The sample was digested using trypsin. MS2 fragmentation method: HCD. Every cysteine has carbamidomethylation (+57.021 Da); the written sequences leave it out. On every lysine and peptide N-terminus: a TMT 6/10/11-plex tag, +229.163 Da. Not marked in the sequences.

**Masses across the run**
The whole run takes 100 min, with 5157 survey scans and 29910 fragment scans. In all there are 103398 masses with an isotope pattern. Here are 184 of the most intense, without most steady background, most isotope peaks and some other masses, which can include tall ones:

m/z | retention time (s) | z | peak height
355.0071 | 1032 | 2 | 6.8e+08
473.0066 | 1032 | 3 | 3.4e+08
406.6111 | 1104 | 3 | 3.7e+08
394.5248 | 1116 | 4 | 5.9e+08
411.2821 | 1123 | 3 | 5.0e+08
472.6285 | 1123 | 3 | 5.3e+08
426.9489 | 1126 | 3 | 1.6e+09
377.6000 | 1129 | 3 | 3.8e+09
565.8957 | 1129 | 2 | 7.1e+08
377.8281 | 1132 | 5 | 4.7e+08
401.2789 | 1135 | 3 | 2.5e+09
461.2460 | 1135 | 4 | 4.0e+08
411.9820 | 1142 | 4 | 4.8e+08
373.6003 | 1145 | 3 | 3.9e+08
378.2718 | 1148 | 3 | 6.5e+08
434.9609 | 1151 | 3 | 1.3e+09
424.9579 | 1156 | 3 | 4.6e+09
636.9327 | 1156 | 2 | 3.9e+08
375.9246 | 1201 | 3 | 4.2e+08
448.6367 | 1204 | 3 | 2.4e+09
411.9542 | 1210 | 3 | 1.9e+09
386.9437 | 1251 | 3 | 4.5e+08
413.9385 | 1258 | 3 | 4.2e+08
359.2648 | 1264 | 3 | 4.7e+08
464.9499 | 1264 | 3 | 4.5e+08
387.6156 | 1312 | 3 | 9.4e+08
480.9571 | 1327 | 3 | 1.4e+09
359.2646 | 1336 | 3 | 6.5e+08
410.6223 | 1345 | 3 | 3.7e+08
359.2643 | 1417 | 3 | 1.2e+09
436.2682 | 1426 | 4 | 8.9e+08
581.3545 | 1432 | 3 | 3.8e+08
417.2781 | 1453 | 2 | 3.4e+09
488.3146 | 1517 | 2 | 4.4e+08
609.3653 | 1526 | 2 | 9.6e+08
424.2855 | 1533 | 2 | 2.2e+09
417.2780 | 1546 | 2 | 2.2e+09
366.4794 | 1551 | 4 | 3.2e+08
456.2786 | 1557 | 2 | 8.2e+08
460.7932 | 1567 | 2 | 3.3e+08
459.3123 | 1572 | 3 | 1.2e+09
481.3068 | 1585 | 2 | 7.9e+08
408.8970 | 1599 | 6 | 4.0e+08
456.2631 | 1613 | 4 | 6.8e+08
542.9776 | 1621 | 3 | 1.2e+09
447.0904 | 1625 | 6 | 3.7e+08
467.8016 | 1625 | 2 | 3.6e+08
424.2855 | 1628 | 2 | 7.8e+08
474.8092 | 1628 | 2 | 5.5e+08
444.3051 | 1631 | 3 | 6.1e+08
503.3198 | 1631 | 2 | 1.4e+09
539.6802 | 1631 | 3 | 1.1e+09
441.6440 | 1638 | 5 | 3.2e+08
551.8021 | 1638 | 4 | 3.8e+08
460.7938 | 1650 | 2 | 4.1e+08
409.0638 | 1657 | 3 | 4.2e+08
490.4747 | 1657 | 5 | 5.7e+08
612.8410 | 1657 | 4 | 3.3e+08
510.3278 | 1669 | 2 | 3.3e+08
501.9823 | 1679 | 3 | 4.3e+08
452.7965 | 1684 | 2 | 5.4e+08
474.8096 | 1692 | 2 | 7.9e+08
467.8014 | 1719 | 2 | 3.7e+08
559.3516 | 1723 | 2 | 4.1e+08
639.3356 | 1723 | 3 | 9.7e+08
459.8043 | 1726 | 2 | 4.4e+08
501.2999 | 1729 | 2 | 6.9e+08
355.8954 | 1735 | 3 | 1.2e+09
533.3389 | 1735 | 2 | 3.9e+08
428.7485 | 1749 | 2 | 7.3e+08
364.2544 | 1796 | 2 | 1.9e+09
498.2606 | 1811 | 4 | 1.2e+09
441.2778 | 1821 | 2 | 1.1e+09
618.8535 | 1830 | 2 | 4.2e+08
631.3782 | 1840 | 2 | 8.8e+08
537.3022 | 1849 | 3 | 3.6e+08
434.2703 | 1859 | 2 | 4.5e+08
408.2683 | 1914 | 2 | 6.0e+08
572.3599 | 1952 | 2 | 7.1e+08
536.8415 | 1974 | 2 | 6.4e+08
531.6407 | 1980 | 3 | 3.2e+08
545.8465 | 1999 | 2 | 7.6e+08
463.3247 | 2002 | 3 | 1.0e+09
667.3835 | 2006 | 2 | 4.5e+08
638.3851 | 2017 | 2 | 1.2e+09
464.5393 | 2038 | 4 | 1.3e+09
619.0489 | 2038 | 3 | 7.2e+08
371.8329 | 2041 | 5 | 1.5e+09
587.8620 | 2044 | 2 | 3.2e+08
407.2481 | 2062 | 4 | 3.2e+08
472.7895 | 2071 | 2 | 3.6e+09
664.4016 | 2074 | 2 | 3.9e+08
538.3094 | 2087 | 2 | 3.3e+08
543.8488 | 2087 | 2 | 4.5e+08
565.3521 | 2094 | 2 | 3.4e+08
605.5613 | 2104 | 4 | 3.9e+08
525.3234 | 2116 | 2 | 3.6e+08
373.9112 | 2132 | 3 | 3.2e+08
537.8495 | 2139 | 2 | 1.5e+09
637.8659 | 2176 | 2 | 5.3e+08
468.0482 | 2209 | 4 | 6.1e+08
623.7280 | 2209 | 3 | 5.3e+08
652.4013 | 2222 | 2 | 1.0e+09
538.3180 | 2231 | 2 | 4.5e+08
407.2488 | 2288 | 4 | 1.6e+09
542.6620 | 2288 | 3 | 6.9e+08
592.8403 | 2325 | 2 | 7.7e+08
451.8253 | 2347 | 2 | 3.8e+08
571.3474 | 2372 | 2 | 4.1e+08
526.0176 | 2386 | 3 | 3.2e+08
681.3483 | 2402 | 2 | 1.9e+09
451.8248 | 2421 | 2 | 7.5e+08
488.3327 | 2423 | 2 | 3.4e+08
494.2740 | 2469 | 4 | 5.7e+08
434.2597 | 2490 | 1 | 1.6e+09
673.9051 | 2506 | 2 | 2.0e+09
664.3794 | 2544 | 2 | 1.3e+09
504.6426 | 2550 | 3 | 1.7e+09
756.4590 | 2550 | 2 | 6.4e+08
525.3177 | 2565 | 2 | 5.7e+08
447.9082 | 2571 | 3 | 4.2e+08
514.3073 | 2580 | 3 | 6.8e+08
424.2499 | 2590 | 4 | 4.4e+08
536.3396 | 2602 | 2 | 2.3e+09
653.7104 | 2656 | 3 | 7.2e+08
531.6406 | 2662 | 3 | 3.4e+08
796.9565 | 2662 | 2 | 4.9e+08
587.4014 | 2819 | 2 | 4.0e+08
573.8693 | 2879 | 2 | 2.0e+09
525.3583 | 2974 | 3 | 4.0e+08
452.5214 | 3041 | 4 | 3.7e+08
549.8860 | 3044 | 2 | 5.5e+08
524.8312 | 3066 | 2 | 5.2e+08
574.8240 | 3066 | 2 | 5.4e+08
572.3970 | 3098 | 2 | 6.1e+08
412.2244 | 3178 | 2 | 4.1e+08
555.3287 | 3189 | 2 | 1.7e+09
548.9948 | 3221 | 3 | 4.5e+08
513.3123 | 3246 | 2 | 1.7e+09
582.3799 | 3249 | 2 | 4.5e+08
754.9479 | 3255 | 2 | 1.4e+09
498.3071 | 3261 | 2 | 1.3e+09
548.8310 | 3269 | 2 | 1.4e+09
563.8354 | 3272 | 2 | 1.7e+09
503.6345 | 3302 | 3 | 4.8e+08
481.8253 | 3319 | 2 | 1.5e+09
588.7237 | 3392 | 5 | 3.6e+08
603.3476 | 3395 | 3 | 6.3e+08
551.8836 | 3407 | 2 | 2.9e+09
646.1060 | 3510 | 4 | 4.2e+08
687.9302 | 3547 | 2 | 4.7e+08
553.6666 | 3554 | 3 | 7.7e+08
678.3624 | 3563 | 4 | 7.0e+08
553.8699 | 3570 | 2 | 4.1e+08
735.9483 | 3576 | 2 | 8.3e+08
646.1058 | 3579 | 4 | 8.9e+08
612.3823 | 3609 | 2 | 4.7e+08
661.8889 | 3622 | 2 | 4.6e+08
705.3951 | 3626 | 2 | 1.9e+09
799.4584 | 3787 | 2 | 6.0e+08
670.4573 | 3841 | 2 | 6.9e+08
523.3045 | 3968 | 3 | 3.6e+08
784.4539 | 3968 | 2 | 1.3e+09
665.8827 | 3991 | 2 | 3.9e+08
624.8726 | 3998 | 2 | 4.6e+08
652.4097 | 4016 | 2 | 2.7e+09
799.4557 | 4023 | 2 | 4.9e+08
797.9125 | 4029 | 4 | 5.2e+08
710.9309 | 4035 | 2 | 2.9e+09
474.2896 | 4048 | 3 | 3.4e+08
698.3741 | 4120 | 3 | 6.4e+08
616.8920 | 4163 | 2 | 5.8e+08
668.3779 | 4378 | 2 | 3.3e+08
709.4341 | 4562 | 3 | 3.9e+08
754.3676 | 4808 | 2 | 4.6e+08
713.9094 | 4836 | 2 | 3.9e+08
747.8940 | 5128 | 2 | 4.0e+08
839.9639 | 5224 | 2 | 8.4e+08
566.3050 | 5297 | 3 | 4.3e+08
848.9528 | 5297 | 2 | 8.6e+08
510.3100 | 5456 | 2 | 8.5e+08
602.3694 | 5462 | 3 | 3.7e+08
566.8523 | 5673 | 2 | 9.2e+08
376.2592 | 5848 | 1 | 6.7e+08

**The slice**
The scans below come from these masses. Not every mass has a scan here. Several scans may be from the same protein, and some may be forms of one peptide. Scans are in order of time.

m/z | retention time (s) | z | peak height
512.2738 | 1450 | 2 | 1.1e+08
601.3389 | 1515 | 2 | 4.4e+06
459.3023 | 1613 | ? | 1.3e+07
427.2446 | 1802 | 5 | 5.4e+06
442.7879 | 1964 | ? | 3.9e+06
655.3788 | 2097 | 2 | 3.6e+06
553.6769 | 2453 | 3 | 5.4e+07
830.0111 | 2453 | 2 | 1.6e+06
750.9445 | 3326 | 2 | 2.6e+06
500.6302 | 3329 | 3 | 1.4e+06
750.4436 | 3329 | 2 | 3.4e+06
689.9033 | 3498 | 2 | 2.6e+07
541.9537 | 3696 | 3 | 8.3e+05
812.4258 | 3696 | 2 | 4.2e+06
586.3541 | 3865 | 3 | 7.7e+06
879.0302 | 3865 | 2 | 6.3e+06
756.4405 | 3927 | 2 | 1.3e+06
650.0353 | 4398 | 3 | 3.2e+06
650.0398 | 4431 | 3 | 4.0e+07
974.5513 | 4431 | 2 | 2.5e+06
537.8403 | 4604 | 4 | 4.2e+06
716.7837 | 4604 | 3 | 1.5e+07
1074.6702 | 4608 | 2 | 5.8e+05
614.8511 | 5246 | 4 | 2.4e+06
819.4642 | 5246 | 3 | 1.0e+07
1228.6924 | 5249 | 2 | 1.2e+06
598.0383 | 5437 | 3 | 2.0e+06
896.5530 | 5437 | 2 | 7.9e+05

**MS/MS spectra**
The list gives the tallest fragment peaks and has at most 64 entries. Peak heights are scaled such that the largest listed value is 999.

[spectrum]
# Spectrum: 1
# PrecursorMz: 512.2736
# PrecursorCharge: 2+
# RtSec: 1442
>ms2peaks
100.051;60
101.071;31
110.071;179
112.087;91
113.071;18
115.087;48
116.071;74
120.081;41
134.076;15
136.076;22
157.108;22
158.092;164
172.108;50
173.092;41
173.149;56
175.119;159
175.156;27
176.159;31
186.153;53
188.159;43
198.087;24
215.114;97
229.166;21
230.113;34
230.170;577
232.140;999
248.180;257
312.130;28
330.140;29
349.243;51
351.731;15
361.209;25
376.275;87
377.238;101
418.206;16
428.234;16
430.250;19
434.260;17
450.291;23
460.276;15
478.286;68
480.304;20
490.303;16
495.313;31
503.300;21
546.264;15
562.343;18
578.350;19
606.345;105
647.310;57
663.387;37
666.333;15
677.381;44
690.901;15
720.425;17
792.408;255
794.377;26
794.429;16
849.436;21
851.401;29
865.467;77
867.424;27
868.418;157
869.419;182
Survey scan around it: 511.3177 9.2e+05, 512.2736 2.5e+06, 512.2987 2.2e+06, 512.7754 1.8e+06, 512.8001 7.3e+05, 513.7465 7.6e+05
Ion assignments: 175.119 is y1+; 232.140 is y2+; 418.206 is y4+; 546.264 is y5+; 647.310 is y6+; 377.238 is b1+; 478.286 is b2+; 606.345 is b3+; 677.381 is b4+; 792.408 is b5+; 849.436 is b6+; 157.108 is y1-H2O+; 158.092 is y1-NH3+; 215.114 is y2-NH3+; 330.140 is y3-NH3+; 460.276 is b2-H2O+; 349.243 is a1+; 450.291 is a2+; 578.350 is a3+; 230.113 is internal-TQ; 101.071 is imm(Q); 112.087 is imm(R-NH3); 120.081 is imm(F); 230.170 is cleaved tag
Proposed peptides:
#1 FTQADGR (0.99)

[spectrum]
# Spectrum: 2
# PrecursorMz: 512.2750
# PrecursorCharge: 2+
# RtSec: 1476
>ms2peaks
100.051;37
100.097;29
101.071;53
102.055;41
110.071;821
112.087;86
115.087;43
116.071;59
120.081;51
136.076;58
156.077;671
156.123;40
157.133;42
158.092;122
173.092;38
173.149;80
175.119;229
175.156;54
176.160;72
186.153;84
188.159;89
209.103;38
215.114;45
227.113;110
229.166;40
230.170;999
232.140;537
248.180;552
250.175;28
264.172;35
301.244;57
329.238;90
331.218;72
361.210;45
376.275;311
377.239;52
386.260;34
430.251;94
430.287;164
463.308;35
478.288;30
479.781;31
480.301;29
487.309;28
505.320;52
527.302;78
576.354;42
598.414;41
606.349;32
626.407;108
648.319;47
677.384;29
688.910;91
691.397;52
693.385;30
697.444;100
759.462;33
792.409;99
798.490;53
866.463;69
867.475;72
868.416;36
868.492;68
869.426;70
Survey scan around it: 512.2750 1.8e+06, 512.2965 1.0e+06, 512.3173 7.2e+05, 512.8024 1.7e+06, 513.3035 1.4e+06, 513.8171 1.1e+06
The same precursor as scan 1. The peaks in common include scan 1's b1+, b2+, b3+, b4+, b5+, y1+ and y2+.
Ion assignments: 175.119 is y1+; 232.140 is y2+; 377.239 is b1+; 478.288 is b2+; 606.349 is b3+; 677.384 is b4+; 792.409 is b5+; 158.092 is y1-NH3+; 215.114 is y2-NH3+; 101.071 is imm(Q); 112.087 is imm(R-NH3); 120.081 is imm(F); 230.170 is cleaved tag
Proposed peptides:
#1 FTQADGR (0.95)

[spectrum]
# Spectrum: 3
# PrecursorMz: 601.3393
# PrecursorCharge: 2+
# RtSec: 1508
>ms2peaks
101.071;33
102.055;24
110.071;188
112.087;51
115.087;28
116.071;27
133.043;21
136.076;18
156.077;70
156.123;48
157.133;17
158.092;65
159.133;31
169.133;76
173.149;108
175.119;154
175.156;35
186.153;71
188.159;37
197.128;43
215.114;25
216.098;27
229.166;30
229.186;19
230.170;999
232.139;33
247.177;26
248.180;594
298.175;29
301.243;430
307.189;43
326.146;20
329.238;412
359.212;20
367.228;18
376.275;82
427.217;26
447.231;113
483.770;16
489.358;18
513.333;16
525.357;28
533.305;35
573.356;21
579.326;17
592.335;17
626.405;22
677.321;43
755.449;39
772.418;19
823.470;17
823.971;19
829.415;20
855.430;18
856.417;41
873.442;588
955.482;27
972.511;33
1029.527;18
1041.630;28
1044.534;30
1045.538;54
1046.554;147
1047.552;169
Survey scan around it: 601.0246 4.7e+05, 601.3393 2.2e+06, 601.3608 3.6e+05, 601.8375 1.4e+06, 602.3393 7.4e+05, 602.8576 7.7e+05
Ion assignments: 175.119 is y1+; 232.139 is y2+; 447.231 is y4+; 677.321 is y6+; 873.442 is y8+; 329.238 is b1+; 525.357 is b3+; 626.405 is b4+; 755.449 is b5+; 158.092 is y1-NH3+; 215.114 is y2-NH3+; 855.430 is y8-H2O+; 856.417 is y8-NH3+; 301.243 is a1+; 592.335 is prec-H2O++; 298.175 is internal-PVT; 427.217 is internal-PVTE; 101.071 is imm(Q); 102.055 is imm(E); 112.087 is imm(R-NH3); 230.170 is cleaved tag
Proposed peptides:
#1 VPVTESQGR (0.99)

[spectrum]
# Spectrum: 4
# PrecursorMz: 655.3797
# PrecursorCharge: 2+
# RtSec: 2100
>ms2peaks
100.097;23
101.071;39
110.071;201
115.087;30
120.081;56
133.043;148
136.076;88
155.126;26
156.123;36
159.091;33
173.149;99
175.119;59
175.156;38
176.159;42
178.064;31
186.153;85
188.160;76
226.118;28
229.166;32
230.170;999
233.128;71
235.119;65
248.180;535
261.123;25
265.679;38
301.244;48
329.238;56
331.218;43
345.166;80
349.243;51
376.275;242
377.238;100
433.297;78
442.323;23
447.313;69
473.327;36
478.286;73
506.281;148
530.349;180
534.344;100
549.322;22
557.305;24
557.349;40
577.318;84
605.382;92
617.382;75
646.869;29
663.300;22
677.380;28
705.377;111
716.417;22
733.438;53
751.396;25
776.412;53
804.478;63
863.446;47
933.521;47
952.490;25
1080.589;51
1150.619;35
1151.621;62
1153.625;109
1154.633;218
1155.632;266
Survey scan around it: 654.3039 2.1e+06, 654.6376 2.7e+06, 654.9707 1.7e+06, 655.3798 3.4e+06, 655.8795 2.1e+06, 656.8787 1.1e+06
Ion assignments: 376.275 is y1+; 447.313 is y2+; 534.344 is y3+; 605.382 is y4+; 733.438 is y5+; 804.478 is y6+; 933.521 is y7+; 377.238 is b1+; 506.281 is b2+; 577.318 is b3+; 705.377 is b4+; 776.412 is b5+; 863.446 is b6+; 716.417 is y5-NH3+; 349.243 is a1+; 478.286 is a2+; 549.322 is a3+; 677.380 is a4+; 646.869 is prec-NH3++; 101.071 is imm(Q); 120.081 is imm(F); 230.170 is cleaved tag
Proposed peptides:
#1 FEAQASAK (0.99)

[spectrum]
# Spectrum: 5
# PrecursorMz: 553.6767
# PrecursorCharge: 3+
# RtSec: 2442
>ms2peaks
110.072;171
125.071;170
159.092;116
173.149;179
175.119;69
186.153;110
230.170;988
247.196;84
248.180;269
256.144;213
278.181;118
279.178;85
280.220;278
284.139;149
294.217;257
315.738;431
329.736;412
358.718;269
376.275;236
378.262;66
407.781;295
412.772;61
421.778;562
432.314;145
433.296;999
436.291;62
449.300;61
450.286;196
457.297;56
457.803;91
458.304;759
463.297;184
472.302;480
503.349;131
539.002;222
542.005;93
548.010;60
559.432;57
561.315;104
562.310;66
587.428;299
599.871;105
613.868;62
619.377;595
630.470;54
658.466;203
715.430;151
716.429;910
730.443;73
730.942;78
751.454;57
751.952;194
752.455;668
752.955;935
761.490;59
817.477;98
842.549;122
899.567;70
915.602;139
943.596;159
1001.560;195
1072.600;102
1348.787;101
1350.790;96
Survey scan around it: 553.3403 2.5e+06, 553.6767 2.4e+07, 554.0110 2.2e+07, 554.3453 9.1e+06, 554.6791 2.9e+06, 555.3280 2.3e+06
Ion assignments: 376.275 is y1+; 433.296 is y2+; 619.377 is y3+; 716.429 is y4+; 358.718 is y4++; 817.477 is y5+; 1001.560 is y7+; 1072.600 is y8+; 587.428 is b1+; 294.217 is b1++; 658.466 is b2+; 329.736 is b2++; 378.262 is b3++; 842.549 is b4+; 421.778 is b4++; 943.596 is b5+; 472.302 is b5++; 613.868 is b7++; 412.772 is b4-H2O++; 463.297 is b5-H2O++; 559.432 is a1+; 630.470 is a2+; 915.602 is a5+; 256.144 is internal-PW-CO; 284.139 is internal-PW; 159.092 is imm(W); 230.170 is cleaved tag
Proposed peptides:
#1 KAPSTPWGK (0.99)

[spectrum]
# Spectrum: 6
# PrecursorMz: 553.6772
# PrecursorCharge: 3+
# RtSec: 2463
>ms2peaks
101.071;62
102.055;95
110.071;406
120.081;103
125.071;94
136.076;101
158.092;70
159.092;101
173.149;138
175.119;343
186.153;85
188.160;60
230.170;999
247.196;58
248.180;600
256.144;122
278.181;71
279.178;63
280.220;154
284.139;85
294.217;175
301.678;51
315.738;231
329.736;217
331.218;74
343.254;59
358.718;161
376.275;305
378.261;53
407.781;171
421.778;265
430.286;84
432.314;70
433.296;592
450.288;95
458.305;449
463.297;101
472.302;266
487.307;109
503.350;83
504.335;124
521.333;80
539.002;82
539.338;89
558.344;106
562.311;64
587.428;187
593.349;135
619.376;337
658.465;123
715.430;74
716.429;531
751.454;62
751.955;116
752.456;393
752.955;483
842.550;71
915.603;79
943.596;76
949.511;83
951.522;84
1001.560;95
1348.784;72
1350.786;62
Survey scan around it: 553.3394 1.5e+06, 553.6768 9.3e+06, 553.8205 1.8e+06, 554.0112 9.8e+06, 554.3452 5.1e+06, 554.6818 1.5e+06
Same precursor as scan 5 and at about the same time. The peaks in common include that scan's b5+, b5++, y1+, y2+, y3+, y4+, y4++ and y7+.
Ion assignments: 376.275 is y1+; 433.296 is y2+; 619.376 is y3+; 716.429 is y4+; 358.718 is y4++; 1001.560 is y7+; 587.428 is b1+; 294.217 is b1++; 658.465 is b2+; 329.736 is b2++; 378.261 is b3++; 842.550 is b4+; 421.778 is b4++; 943.596 is b5+; 472.302 is b5++; 301.678 is y3-NH3++; 463.297 is b5-H2O++; 915.603 is a5+; 159.092 is imm(W); 230.170 is cleaved tag
Proposed peptides:
#1 KAPSTPWGK (0.99)

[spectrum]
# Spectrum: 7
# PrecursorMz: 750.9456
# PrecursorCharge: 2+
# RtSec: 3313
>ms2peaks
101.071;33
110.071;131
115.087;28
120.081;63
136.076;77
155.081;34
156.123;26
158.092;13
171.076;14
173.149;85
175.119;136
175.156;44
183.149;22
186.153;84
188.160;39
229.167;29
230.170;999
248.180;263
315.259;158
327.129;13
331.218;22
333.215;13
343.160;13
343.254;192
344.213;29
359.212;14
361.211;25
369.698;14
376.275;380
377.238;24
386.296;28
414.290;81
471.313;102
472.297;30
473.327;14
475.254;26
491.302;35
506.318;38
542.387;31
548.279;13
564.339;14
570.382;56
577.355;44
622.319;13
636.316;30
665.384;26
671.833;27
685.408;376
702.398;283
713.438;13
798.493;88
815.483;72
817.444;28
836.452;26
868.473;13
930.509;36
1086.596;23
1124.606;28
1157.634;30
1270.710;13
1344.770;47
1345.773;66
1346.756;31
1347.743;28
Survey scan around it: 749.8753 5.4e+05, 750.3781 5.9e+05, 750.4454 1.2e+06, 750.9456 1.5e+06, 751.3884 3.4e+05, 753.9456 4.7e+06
Ion assignments: 376.275 is y1+; 491.302 is y2+; 702.398 is y4+; 815.483 is y5+; 930.509 is y6+; 1086.596 is y8+; 1157.634 is y9+; 343.254 is b1+; 414.290 is b2+; 471.313 is b3+; 570.382 is b4+; 685.408 is b5+; 798.493 is b6+; 1124.606 is b9+; 315.259 is a1+; 386.296 is a2+; 542.387 is a4+; 327.129 is internal-PND; 343.160 is internal-AGVD; 230.170 is cleaved tag
Proposed peptides:
#1 IAGVDIPNDK as its M+1 isotope (0.99)

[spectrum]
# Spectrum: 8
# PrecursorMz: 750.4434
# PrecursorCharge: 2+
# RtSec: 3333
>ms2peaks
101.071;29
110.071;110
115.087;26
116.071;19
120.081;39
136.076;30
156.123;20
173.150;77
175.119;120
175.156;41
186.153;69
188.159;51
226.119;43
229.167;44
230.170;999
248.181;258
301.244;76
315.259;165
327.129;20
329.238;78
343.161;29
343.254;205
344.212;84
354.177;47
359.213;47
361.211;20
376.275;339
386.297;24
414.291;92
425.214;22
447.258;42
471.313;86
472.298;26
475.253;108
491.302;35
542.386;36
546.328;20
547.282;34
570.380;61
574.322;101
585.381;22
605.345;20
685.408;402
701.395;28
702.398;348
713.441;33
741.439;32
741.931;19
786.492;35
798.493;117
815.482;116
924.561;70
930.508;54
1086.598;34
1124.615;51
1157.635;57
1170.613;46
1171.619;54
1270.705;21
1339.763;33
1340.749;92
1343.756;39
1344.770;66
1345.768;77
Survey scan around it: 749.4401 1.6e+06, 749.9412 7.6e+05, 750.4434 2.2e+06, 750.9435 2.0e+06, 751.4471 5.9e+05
Ion assignments: 376.275 is y1+; 491.302 is y2+; 605.345 is y3+; 702.398 is y4+; 815.482 is y5+; 930.508 is y6+; 1086.598 is y8+; 1157.635 is y9+; 343.254 is b1+; 414.291 is b2+; 471.313 is b3+; 570.380 is b4+; 685.408 is b5+; 798.493 is b6+; 1124.615 is b9+; 315.259 is a1+; 386.297 is a2+; 542.386 is a4+; 741.439 is prec-H2O++; 741.931 is prec-NH3++; 327.129 is internal-PND; 343.161 is internal-AGVD; 230.170 is cleaved tag
Proposed peptides:
#1 IAGVDIPNDK (0.99)

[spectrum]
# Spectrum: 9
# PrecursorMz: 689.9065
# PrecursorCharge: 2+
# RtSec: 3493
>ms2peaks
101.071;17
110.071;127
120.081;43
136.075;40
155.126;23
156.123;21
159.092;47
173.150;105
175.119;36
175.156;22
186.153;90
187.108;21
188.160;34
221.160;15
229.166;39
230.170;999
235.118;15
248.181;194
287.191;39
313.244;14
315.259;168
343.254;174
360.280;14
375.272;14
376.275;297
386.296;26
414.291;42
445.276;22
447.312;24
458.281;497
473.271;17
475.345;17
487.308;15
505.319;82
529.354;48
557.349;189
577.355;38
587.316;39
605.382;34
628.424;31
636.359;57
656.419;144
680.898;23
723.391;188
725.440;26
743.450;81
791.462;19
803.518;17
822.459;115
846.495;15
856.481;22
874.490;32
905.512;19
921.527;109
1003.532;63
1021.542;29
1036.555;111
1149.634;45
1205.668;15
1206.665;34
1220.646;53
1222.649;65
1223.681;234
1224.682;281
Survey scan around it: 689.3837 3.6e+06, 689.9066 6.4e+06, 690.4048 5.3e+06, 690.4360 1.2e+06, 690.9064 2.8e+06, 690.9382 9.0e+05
Ion assignments: 376.275 is y1+; 505.319 is y2+; 636.359 is y3+; 723.391 is y4+; 822.459 is y5+; 921.527 is y6+; 1036.555 is y7+; 343.254 is b1+; 458.281 is b2+; 557.349 is b3+; 656.419 is b4+; 743.450 is b5+; 874.490 is b6+; 1003.532 is b7+; 487.308 is y2-H2O+; 725.440 is b5-H2O+; 856.481 is b6-H2O+; 315.259 is a1+; 529.354 is a3+; 628.424 is a4+; 846.495 is a6+; 680.898 is prec-H2O++; 187.108 is internal-VS; 230.170 is cleaved tag
Proposed peptides:
#1 IDVVSMEK (0.99)

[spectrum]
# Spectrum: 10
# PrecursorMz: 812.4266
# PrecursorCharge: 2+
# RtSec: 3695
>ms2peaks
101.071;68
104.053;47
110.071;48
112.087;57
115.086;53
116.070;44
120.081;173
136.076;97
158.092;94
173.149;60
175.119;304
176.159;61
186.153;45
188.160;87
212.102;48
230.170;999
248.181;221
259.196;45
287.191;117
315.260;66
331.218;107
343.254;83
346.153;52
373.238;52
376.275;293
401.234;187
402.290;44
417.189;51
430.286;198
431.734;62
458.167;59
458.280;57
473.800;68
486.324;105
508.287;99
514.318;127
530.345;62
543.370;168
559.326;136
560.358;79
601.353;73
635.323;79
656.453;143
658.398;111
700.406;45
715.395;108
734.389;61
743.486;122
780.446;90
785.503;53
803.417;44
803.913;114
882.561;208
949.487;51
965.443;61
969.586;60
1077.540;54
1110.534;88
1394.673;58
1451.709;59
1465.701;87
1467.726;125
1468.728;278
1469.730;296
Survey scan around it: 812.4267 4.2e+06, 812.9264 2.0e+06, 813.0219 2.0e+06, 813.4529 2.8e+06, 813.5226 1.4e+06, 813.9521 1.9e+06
Ion assignments: 175.119 is y1+; 1110.534 is y10+; 287.191 is b1+; 401.234 is b2+; 514.318 is b3+; 601.353 is b4+; 715.395 is b5+; 949.487 is b7+; 158.092 is y1-NH3+; 346.153 is y3-NH3+; 417.189 is y4-NH3+; 259.196 is a1+; 373.238 is a2+; 486.324 is a3+; 803.417 is prec-H2O++; 803.913 is prec-NH3++; 101.071 is imm(Q); 104.053 is imm(M); 112.087 is imm(R-NH3); 120.081 is imm(F); 230.170 is cleaved tag
Proposed peptides:
#1 GNISNFSQLAGMR (0.99)

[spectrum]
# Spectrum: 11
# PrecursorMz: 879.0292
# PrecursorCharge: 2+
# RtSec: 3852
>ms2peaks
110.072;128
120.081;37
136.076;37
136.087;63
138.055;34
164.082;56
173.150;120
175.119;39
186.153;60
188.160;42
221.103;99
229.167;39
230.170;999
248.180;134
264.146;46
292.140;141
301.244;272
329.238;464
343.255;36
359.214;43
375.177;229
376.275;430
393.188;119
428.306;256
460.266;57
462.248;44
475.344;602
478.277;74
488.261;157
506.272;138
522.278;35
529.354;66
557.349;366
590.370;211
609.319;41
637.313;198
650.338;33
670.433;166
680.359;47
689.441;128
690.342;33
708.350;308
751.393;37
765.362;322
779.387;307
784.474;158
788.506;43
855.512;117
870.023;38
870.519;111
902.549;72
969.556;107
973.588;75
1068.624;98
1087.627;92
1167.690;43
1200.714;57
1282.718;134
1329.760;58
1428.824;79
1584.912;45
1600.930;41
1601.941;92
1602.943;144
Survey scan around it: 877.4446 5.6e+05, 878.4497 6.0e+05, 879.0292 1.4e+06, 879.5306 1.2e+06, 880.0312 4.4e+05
Ion assignments: 376.275 is y1+; 475.344 is y2+; 590.370 is y3+; 689.441 is y4+; 788.506 is y5+; 902.549 is y6+; 973.588 is y7+; 1087.627 is y8+; 1200.714 is y9+; 1329.760 is y10+; 1428.824 is y11+; 329.238 is b1+; 428.306 is b2+; 557.349 is b3+; 670.433 is b4+; 784.474 is b5+; 855.512 is b6+; 969.556 is b7+; 1068.624 is b8+; 1167.690 is b9+; 1282.718 is b10+; 301.244 is a1+; 529.354 is a3+; 870.023 is prec-H2O++; 870.519 is prec-NH3++; 230.170 is cleaved tag
Proposed peptides:
#1 VVELNANVVDVK (0.99)

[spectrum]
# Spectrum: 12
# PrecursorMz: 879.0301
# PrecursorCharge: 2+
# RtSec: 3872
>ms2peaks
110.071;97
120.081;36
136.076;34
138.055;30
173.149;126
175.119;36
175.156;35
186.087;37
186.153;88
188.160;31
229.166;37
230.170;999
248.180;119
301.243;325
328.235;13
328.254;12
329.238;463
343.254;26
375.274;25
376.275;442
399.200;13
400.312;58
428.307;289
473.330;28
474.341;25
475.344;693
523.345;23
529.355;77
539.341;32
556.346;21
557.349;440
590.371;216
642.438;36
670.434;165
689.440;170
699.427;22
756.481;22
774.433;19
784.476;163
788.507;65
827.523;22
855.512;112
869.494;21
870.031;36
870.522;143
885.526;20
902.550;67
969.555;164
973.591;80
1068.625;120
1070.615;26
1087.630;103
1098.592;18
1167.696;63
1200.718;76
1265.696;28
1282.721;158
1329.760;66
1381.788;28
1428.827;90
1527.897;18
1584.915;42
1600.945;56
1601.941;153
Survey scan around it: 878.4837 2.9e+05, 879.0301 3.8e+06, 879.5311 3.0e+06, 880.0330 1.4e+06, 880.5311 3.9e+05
The same precursor as scan 11 and at about the same time. Recurring here: that scan's y4+, y5+, y6+, y7+, y8+, y9+, y10+ and y11+.
Ion assignments: 376.275 is y1+; 475.344 is y2+; 590.371 is y3+; 689.440 is y4+; 788.507 is y5+; 902.550 is y6+; 973.591 is y7+; 1087.630 is y8+; 1200.718 is y9+; 1329.760 is y10+; 1428.827 is y11+; 329.238 is b1+; 428.307 is b2+; 557.349 is b3+; 670.434 is b4+; 784.476 is b5+; 855.512 is b6+; 969.555 is b7+; 1068.625 is b8+; 1167.696 is b9+; 1282.721 is b10+; 1381.788 is b11+; 885.526 is y6-NH3+; 539.341 is b3-H2O+; 1265.696 is b10-NH3+; 301.243 is a1+; 400.312 is a2+; 529.355 is a3+; 642.438 is a4+; 756.481 is a5+; 827.523 is a6+; 870.031 is prec-H2O++; 870.522 is prec-NH3++; 186.087 is internal-NA; 399.200 is internal-NANV; 230.170 is cleaved tag
Proposed peptides:
#1 VVELNANVVDVK (0.99)

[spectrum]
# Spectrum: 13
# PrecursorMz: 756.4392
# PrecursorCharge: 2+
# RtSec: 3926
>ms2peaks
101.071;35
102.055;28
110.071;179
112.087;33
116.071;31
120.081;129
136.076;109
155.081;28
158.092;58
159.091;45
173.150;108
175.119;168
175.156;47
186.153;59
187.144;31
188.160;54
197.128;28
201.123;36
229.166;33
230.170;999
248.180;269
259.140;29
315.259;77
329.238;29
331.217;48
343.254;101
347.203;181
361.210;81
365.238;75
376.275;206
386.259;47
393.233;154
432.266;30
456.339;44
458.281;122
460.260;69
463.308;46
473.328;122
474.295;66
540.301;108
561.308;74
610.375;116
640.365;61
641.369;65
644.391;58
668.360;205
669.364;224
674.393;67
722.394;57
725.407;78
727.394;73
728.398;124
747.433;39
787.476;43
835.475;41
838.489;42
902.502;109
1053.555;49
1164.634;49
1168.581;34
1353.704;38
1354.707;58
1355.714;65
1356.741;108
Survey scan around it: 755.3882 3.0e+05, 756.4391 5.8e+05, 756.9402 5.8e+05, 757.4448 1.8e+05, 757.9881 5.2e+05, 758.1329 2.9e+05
Ion assignments: 376.275 is y1+; 463.308 is y2+; 610.375 is y3+; 725.407 is y4+; 838.489 is y5+; 331.217 is b1+; 460.260 is b2+; 561.308 is b3+; 674.393 is b4+; 787.476 is b5+; 902.502 is b6+; 1164.634 is y8-NH3+; 432.266 is a2+; 747.433 is prec-H2O++; 102.055 is imm(E); 120.081 is imm(F); 230.170 is cleaved tag
Proposed peptides:
#1 TETLIDFSK (0.99)

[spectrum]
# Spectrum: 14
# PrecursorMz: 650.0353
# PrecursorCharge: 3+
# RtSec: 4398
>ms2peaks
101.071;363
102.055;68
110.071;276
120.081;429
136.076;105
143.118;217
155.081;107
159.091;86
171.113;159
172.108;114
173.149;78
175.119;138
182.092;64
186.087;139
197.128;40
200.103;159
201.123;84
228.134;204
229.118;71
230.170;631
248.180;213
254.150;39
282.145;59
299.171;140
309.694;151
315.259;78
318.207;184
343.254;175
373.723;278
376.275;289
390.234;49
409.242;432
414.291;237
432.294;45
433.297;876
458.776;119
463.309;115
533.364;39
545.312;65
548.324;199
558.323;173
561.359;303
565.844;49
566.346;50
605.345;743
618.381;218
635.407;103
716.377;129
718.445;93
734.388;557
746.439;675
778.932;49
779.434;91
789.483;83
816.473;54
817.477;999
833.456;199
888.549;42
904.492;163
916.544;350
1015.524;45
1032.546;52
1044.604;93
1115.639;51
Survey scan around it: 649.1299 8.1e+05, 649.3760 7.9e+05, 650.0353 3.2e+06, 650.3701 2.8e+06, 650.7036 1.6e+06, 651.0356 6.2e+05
Ion assignments: 376.275 is y1+; 433.297 is y2+; 548.324 is y3+; 605.345 is y4+; 734.388 is y5+; 833.456 is y6+; 904.492 is y7+; 1032.546 is y8+; 343.254 is b1+; 414.291 is b2+; 561.359 is b3+; 618.381 is b4+; 746.439 is b5+; 817.477 is b6+; 916.544 is b7+; 1044.604 is b8+; 1115.639 is b9+; 716.377 is y5-H2O+; 1015.524 is y8-NH3+; 315.259 is a1+; 533.364 is a3+; 718.445 is a5+; 789.483 is a6+; 888.549 is a7+; 143.118 is internal-AV-CO; 171.113 is internal-AV; 172.108 is internal-QA-CO; 186.087 is internal-GQ; 200.103 is internal-QA; 201.123 is internal-VE-CO; 228.134 is internal-VQ; 229.118 is internal-VE; 299.171 is internal-QAV; 101.071 is imm(Q); 102.055 is imm(E); 120.081 is imm(F); 230.170 is cleaved tag
Proposed peptides:
#1 LAFGQAVQAVEGDGK (0.99)

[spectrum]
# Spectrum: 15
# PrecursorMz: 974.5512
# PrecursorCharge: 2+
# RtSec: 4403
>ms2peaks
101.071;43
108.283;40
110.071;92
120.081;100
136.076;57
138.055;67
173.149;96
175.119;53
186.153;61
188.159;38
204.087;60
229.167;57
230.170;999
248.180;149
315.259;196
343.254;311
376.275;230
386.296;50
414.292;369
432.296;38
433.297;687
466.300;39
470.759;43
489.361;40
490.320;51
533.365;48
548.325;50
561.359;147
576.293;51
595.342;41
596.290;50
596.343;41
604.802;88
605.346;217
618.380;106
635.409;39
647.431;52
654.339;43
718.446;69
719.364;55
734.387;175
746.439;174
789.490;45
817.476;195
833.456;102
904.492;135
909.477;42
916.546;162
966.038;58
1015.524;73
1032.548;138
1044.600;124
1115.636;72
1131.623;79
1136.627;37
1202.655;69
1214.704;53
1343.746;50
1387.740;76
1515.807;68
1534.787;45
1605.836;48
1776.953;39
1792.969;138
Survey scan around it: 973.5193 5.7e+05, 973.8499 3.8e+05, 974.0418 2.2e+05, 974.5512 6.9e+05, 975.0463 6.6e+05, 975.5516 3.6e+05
The same neutral mass as scan 14, at another charge and at about the same time. Shared peaks include that scan's y1+, y2+, y3+, y4+, y5+, y6+, y7+ and y8+.
Ion assignments: 376.275 is y1+; 433.297 is y2+; 548.325 is y3+; 605.346 is y4+; 734.387 is y5+; 833.456 is y6+; 904.492 is y7+; 1032.548 is y8+; 1131.623 is y9+; 1202.655 is y10+; 1387.740 is y12+; 1534.787 is y13+; 1605.836 is y14+; 343.254 is b1+; 414.292 is b2+; 561.359 is b3+; 618.380 is b4+; 746.439 is b5+; 817.476 is b6+; 916.546 is b7+; 1044.600 is b8+; 1115.636 is b9+; 1214.704 is b10+; 1343.746 is b11+; 1515.807 is b13+; 1015.524 is y8-NH3+; 315.259 is a1+; 386.296 is a2+; 533.365 is a3+; 718.446 is a5+; 966.038 is prec-NH3++; 101.071 is imm(Q); 120.081 is imm(F); 230.170 is cleaved tag
Proposed peptides:
#1 LAFGQAVQAVEGDGK (0.99)

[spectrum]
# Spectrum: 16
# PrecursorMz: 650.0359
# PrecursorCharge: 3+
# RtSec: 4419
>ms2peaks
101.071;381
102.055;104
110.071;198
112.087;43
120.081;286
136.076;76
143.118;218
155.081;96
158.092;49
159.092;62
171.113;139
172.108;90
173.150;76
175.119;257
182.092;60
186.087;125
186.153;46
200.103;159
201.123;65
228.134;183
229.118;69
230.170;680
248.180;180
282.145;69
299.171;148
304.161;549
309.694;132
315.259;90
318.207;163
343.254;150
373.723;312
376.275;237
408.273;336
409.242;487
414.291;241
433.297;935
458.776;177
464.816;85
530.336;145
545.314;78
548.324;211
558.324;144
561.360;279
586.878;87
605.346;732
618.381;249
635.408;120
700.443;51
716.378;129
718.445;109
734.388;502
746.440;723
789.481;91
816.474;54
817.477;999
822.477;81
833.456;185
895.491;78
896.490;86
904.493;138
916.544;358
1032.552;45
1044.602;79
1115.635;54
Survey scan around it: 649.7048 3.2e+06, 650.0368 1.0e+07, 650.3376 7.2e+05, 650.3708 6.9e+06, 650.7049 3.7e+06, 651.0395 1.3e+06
Same precursor as scan 14 and at about the same time. Shared peaks include that scan's y1+, y2+, y3+, y4+, y5+, y6+, y7+ and y8+.
Ion assignments: 376.275 is y1+; 433.297 is y2+; 548.324 is y3+; 605.346 is y4+; 734.388 is y5+; 833.456 is y6+; 904.493 is y7+; 1032.552 is y8+; 343.254 is b1+; 414.291 is b2+; 561.360 is b3+; 618.381 is b4+; 746.440 is b5+; 817.477 is b6+; 916.544 is b7+; 1044.602 is b8+; 1115.635 is b9+; 716.378 is y5-H2O+; 315.259 is a1+; 718.445 is a5+; 789.481 is a6+; 143.118 is internal-AV-CO; 158.092 is internal-GQ-CO; 171.113 is internal-AV; 172.108 is internal-QA-CO; 186.087 is internal-GQ; 200.103 is internal-QA; 201.123 is internal-VE-CO; 228.134 is internal-VQ; 229.118 is internal-VE; 299.171 is internal-QAV; 101.071 is imm(Q); 102.055 is imm(E); 120.081 is imm(F); 230.170 is cleaved tag
Proposed peptides:
#1 LAFGQAVQAVEGDGK (0.99)

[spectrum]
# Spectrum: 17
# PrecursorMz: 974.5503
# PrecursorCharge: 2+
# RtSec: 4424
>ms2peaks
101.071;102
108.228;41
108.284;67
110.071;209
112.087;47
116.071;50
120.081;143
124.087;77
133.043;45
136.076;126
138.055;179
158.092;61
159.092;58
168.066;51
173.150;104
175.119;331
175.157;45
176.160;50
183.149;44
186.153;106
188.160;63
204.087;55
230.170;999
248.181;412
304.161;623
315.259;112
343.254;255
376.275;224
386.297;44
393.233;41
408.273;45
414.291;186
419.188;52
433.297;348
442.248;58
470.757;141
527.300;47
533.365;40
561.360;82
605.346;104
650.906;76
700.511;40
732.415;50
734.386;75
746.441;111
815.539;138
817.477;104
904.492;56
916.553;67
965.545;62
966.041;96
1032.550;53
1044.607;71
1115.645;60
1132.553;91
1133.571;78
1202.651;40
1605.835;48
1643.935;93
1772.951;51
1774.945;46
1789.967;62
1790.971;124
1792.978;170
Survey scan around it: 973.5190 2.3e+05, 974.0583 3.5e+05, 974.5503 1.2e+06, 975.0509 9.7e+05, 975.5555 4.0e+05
The same neutral mass as scan 16, in a different charge state and at about the same time. Shared peaks include scan 16's b8+, b9+, y1+, y2+, y4+, y5+, y7+ and y8+.
Ion assignments: 376.275 is y1+; 433.297 is y2+; 605.346 is y4+; 734.386 is y5+; 904.492 is y7+; 1032.550 is y8+; 1202.651 is y10+; 1605.835 is y14+; 343.254 is b1+; 414.291 is b2+; 561.360 is b3+; 746.441 is b5+; 817.477 is b6+; 916.553 is b7+; 1044.607 is b8+; 1115.645 is b9+; 315.259 is a1+; 386.297 is a2+; 533.365 is a3+; 965.545 is prec-H2O++; 966.041 is prec-NH3++; 101.071 is imm(Q); 120.081 is imm(F); 230.170 is cleaved tag
Proposed peptides:
#1 LAFGQAVQAVEGDGK (0.99)

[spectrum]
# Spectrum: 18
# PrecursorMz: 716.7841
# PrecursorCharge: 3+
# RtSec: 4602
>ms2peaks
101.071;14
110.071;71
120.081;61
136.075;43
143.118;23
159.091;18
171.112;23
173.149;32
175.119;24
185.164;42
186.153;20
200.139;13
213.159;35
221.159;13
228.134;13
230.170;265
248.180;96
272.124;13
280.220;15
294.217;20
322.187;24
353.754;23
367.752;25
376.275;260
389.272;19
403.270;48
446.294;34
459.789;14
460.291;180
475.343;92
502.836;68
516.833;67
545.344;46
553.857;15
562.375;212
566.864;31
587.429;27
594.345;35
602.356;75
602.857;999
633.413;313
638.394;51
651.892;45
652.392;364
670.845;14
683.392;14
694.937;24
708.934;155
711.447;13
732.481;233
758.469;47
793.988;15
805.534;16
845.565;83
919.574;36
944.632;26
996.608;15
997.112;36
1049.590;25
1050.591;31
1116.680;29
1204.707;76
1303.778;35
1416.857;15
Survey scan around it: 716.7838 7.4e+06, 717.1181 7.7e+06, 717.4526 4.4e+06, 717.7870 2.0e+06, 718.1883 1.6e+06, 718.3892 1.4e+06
Ion assignments: 376.275 is y1+; 475.343 is y2+; 562.375 is y3+; 633.413 is y4+; 732.481 is y5+; 845.565 is y6+; 944.632 is y7+; 1116.680 is y9+; 587.429 is b1+; 294.217 is b1++; 367.752 is b2++; 805.534 is b3+; 403.270 is b3++; 919.574 is b4+; 460.291 is b4++; 516.833 is b5++; 545.344 is b6++; 1204.707 is b7+; 602.857 is b7++; 1303.778 is b8+; 652.392 is b8++; 1416.857 is b9+; 708.934 is b9++; 758.469 is b10++; 793.988 is b11++; 594.345 is b7-NH3++; 143.118 is internal-IG-CO; 171.112 is internal-IG; 185.164 is internal-VI-CO; 200.139 is internal-NI-CO; 213.159 is internal-VI; 228.134 is internal-NI; 272.124 is internal-GDV; 120.081 is imm(F); 230.170 is cleaved tag
Proposed peptides:
#1 KFANIGDVIVASVK (0.99)

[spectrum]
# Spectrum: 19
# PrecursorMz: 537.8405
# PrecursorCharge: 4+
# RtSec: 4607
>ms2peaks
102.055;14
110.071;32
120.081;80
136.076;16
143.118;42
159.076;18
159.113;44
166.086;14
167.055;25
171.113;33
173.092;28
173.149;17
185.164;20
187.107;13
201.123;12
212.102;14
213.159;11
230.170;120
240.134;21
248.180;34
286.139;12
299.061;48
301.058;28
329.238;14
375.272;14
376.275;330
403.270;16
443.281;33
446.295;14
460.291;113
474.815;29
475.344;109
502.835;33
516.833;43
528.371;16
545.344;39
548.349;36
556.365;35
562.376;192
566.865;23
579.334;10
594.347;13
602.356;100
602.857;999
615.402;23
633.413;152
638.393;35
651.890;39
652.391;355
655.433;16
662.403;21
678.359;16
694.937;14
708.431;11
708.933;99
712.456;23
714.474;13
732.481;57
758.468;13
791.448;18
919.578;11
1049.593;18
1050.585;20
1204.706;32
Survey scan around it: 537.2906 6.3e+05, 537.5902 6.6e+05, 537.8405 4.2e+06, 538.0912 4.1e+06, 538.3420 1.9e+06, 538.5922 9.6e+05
The same neutral mass as scan 18, at another charge and at about the same time. Recurring here: scan 18's b8++, b9++, b10++, y1+, y2+, y3+, y4+ and y5+.
Ion assignments: 376.275 is y1+; 475.344 is y2+; 562.376 is y3+; 633.413 is y4+; 732.481 is y5+; 403.270 is b3++; 919.578 is b4+; 460.291 is b4++; 516.833 is b5++; 545.344 is b6++; 1204.706 is b7+; 602.857 is b7++; 652.391 is b8++; 708.933 is b9++; 758.468 is b10++; 615.402 is y4-H2O+; 714.474 is y5-H2O+; 594.347 is b7-NH3++; 143.118 is internal-IG-CO; 159.076 is internal-AS; 159.113 is internal-SV-CO; 171.113 is internal-IG; 185.164 is internal-VI-CO; 187.107 is internal-SV; 213.159 is internal-VI; 286.139 is internal-IGD; 120.081 is imm(F); 230.170 is cleaved tag
Proposed peptides:
#1 KFANIGDVIVASVK (0.99)

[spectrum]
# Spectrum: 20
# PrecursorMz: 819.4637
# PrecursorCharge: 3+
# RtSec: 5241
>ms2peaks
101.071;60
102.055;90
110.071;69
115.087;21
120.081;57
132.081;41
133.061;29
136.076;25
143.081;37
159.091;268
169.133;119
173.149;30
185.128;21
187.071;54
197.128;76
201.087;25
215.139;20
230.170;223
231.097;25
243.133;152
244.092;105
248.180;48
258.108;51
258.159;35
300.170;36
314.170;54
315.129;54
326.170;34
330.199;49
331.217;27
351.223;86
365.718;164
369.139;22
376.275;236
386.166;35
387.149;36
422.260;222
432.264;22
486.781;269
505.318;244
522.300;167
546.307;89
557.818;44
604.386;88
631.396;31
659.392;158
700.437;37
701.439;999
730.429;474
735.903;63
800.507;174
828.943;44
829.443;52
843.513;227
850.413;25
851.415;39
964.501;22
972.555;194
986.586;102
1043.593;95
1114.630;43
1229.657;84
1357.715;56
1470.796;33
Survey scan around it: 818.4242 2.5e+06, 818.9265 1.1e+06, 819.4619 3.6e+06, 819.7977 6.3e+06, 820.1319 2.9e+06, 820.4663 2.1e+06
Ion assignments: 376.275 is y1+; 505.318 is y2+; 604.386 is y3+; 701.439 is y4+; 351.223 is y4++; 800.507 is y5+; 986.586 is y6+; 331.217 is b1+; 432.264 is b2+; 546.307 is b3+; 659.392 is b4+; 730.429 is b5+; 843.513 is b6+; 972.555 is b7+; 1043.593 is b8+; 1114.630 is b9+; 1229.657 is b10+; 1357.715 is b11+; 1470.796 is b12+; 631.396 is a4+; 115.087 is internal-AA-CO; 143.081 is internal-AA; 169.133 is internal-VP-CO; 185.128 is internal-LA; 187.071 is internal-AD; 197.128 is internal-VP; 201.087 is internal-EA; 215.139 is internal-LE-CO; 243.133 is internal-LE; 244.092 is internal-DQ; 258.108 is internal-AAD; 300.170 is internal-LW; 314.170 is internal-ALE; 315.129 is internal-ADQ; 326.170 is internal-PVE; 386.166 is internal-AADQ; 387.149 is internal-EAAD; 101.071 is imm(Q); 102.055 is imm(E); 159.091 is imm(W); 230.170 is cleaved tag
Proposed peptides:
#1 TTNLALEAADQLWVPVEK (0.99)

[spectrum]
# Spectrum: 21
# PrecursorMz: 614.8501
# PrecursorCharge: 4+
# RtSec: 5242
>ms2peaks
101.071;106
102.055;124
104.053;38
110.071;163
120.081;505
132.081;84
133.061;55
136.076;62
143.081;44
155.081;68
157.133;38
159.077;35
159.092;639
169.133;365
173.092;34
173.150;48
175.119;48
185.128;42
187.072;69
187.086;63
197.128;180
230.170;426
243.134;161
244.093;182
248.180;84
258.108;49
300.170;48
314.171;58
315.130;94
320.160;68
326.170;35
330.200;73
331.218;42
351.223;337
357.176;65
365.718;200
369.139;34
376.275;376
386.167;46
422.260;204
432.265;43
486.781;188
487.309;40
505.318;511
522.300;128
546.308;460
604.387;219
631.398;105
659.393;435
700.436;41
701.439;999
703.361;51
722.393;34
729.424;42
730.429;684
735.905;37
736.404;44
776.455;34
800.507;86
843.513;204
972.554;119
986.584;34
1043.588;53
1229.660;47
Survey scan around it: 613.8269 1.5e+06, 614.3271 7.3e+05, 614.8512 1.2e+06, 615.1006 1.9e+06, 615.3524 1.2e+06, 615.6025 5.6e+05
Same neutral mass as scan 20, in a different charge state and at about the same time. The peaks in common include that scan's b10+, y1+, y2+, y3+, y4+, y4++, y5+ and y6+.
Ion assignments: 376.275 is y1+; 505.318 is y2+; 604.387 is y3+; 701.439 is y4+; 351.223 is y4++; 800.507 is y5+; 986.584 is y6+; 331.218 is b1+; 432.265 is b2+; 546.308 is b3+; 659.393 is b4+; 730.429 is b5+; 843.513 is b6+; 972.554 is b7+; 1043.588 is b8+; 1229.660 is b10+; 487.309 is y2-H2O+; 631.398 is a4+; 143.081 is internal-AA; 157.133 is internal-LA-CO; 159.077 is internal-AD-CO; 169.133 is internal-VP-CO; 185.128 is internal-LA; 187.072 is internal-AD; 197.128 is internal-VP; 243.134 is internal-LE; 244.093 is internal-DQ; 258.108 is internal-AAD; 300.170 is internal-LW; 314.171 is internal-ALE; 315.130 is internal-ADQ; 326.170 is internal-PVE; 357.176 is internal-DQL; 386.167 is internal-AADQ; 101.071 is imm(Q); 102.055 is imm(E); 159.092 is imm(W); 230.170 is cleaved tag
Proposed peptides:
#1 TTNLALEAADQLWVPVEK (0.99)

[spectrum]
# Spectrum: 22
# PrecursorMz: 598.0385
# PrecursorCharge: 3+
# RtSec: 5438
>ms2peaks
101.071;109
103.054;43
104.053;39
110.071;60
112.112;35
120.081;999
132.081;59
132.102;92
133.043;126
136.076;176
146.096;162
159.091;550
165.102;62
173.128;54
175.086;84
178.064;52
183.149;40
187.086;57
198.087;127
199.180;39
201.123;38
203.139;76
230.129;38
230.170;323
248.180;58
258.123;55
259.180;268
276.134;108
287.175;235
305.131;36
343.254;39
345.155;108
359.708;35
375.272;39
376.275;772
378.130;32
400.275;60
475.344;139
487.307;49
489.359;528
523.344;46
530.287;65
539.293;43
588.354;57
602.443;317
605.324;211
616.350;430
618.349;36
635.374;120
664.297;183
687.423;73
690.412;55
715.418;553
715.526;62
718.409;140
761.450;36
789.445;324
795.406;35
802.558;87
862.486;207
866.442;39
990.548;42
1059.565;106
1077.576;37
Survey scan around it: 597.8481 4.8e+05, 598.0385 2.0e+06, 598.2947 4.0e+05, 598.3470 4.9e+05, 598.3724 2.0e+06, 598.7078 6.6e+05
Ion assignments: 376.275 is y1+; 489.359 is y2+; 602.443 is y3+; 715.526 is y4+; 802.558 is y5+; 400.275 is b2+; 487.307 is b3+; 616.350 is b4+; 715.418 is b5+; 862.486 is b6+; 990.548 is b7+; 1077.576 is b8+; 1059.565 is b8-H2O+; 588.354 is a4+; 687.423 is a5+; 173.128 is internal-IS-CO; 201.123 is internal-IS; 276.134 is internal-FQ; 101.071 is imm(Q); 120.081 is imm(F); 230.170 is cleaved tag
Proposed peptides:
#1 GISEVFQSLLLK (0.99)

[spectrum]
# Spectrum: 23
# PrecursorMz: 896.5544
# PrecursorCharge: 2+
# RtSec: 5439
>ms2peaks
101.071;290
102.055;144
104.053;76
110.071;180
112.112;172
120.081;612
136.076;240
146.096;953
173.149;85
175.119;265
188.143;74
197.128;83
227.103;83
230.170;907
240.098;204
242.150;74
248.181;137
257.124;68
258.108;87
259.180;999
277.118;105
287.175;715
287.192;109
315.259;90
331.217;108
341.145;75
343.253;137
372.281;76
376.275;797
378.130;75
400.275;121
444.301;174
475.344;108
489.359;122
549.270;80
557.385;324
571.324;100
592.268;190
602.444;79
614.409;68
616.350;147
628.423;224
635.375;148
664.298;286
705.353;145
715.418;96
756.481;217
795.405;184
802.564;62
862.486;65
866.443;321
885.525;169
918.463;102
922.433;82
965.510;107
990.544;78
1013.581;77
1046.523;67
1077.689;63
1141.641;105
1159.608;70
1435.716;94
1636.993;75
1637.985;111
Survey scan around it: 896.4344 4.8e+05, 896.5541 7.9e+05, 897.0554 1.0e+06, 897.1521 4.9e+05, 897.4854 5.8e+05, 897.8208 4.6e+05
Same neutral mass as scan 22, at another charge and at about the same time. The peaks in common include that scan's b4+, b5+, b6+, b7+, y1+, y2+, y3+ and y5+.
Ion assignments: 376.275 is y1+; 489.359 is y2+; 602.444 is y3+; 802.564 is y5+; 1077.689 is y7+; 287.192 is b1+; 400.275 is b2+; 616.350 is b4+; 715.418 is b5+; 862.486 is b6+; 990.544 is b7+; 372.281 is a2+; 101.071 is imm(Q); 102.055 is imm(E); 120.081 is imm(F); 230.170 is cleaved tag
Proposed peptides:
#1 GISEVFQSLLLK (0.99)

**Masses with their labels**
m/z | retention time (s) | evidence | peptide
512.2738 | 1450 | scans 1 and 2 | FTQADGR
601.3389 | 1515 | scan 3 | VPVTESQGR
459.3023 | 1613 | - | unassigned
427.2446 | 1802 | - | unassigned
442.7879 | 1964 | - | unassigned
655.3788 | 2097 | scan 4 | FEAQASAK
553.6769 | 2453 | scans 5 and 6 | KAPSTPWGK
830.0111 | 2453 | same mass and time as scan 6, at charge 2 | KAPSTPWGK
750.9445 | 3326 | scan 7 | IAGVDIPNDK as its M+1 isotope
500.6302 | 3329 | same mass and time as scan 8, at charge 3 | IAGVDIPNDK
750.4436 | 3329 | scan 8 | IAGVDIPNDK
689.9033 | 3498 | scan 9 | IDVVSMEK
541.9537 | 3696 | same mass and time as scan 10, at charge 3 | GNISNFSQLAGMR
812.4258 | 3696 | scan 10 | GNISNFSQLAGMR
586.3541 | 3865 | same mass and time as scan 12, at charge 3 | VVELNANVVDVK
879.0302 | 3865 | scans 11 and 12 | VVELNANVVDVK
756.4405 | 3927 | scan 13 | TETLIDFSK
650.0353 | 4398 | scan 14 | LAFGQAVQAVEGDGK
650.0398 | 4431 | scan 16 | LAFGQAVQAVEGDGK
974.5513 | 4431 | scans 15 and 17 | LAFGQAVQAVEGDGK
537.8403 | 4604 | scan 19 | KFANIGDVIVASVK
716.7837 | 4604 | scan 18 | KFANIGDVIVASVK
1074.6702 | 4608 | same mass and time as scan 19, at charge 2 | KFANIGDVIVASVK
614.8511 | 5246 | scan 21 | TTNLALEAADQLWVPVEK
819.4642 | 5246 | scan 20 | TTNLALEAADQLWVPVEK
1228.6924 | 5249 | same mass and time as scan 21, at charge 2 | TTNLALEAADQLWVPVEK
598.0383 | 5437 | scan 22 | GISEVFQSLLLK
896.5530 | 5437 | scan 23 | GISEVFQSLLLK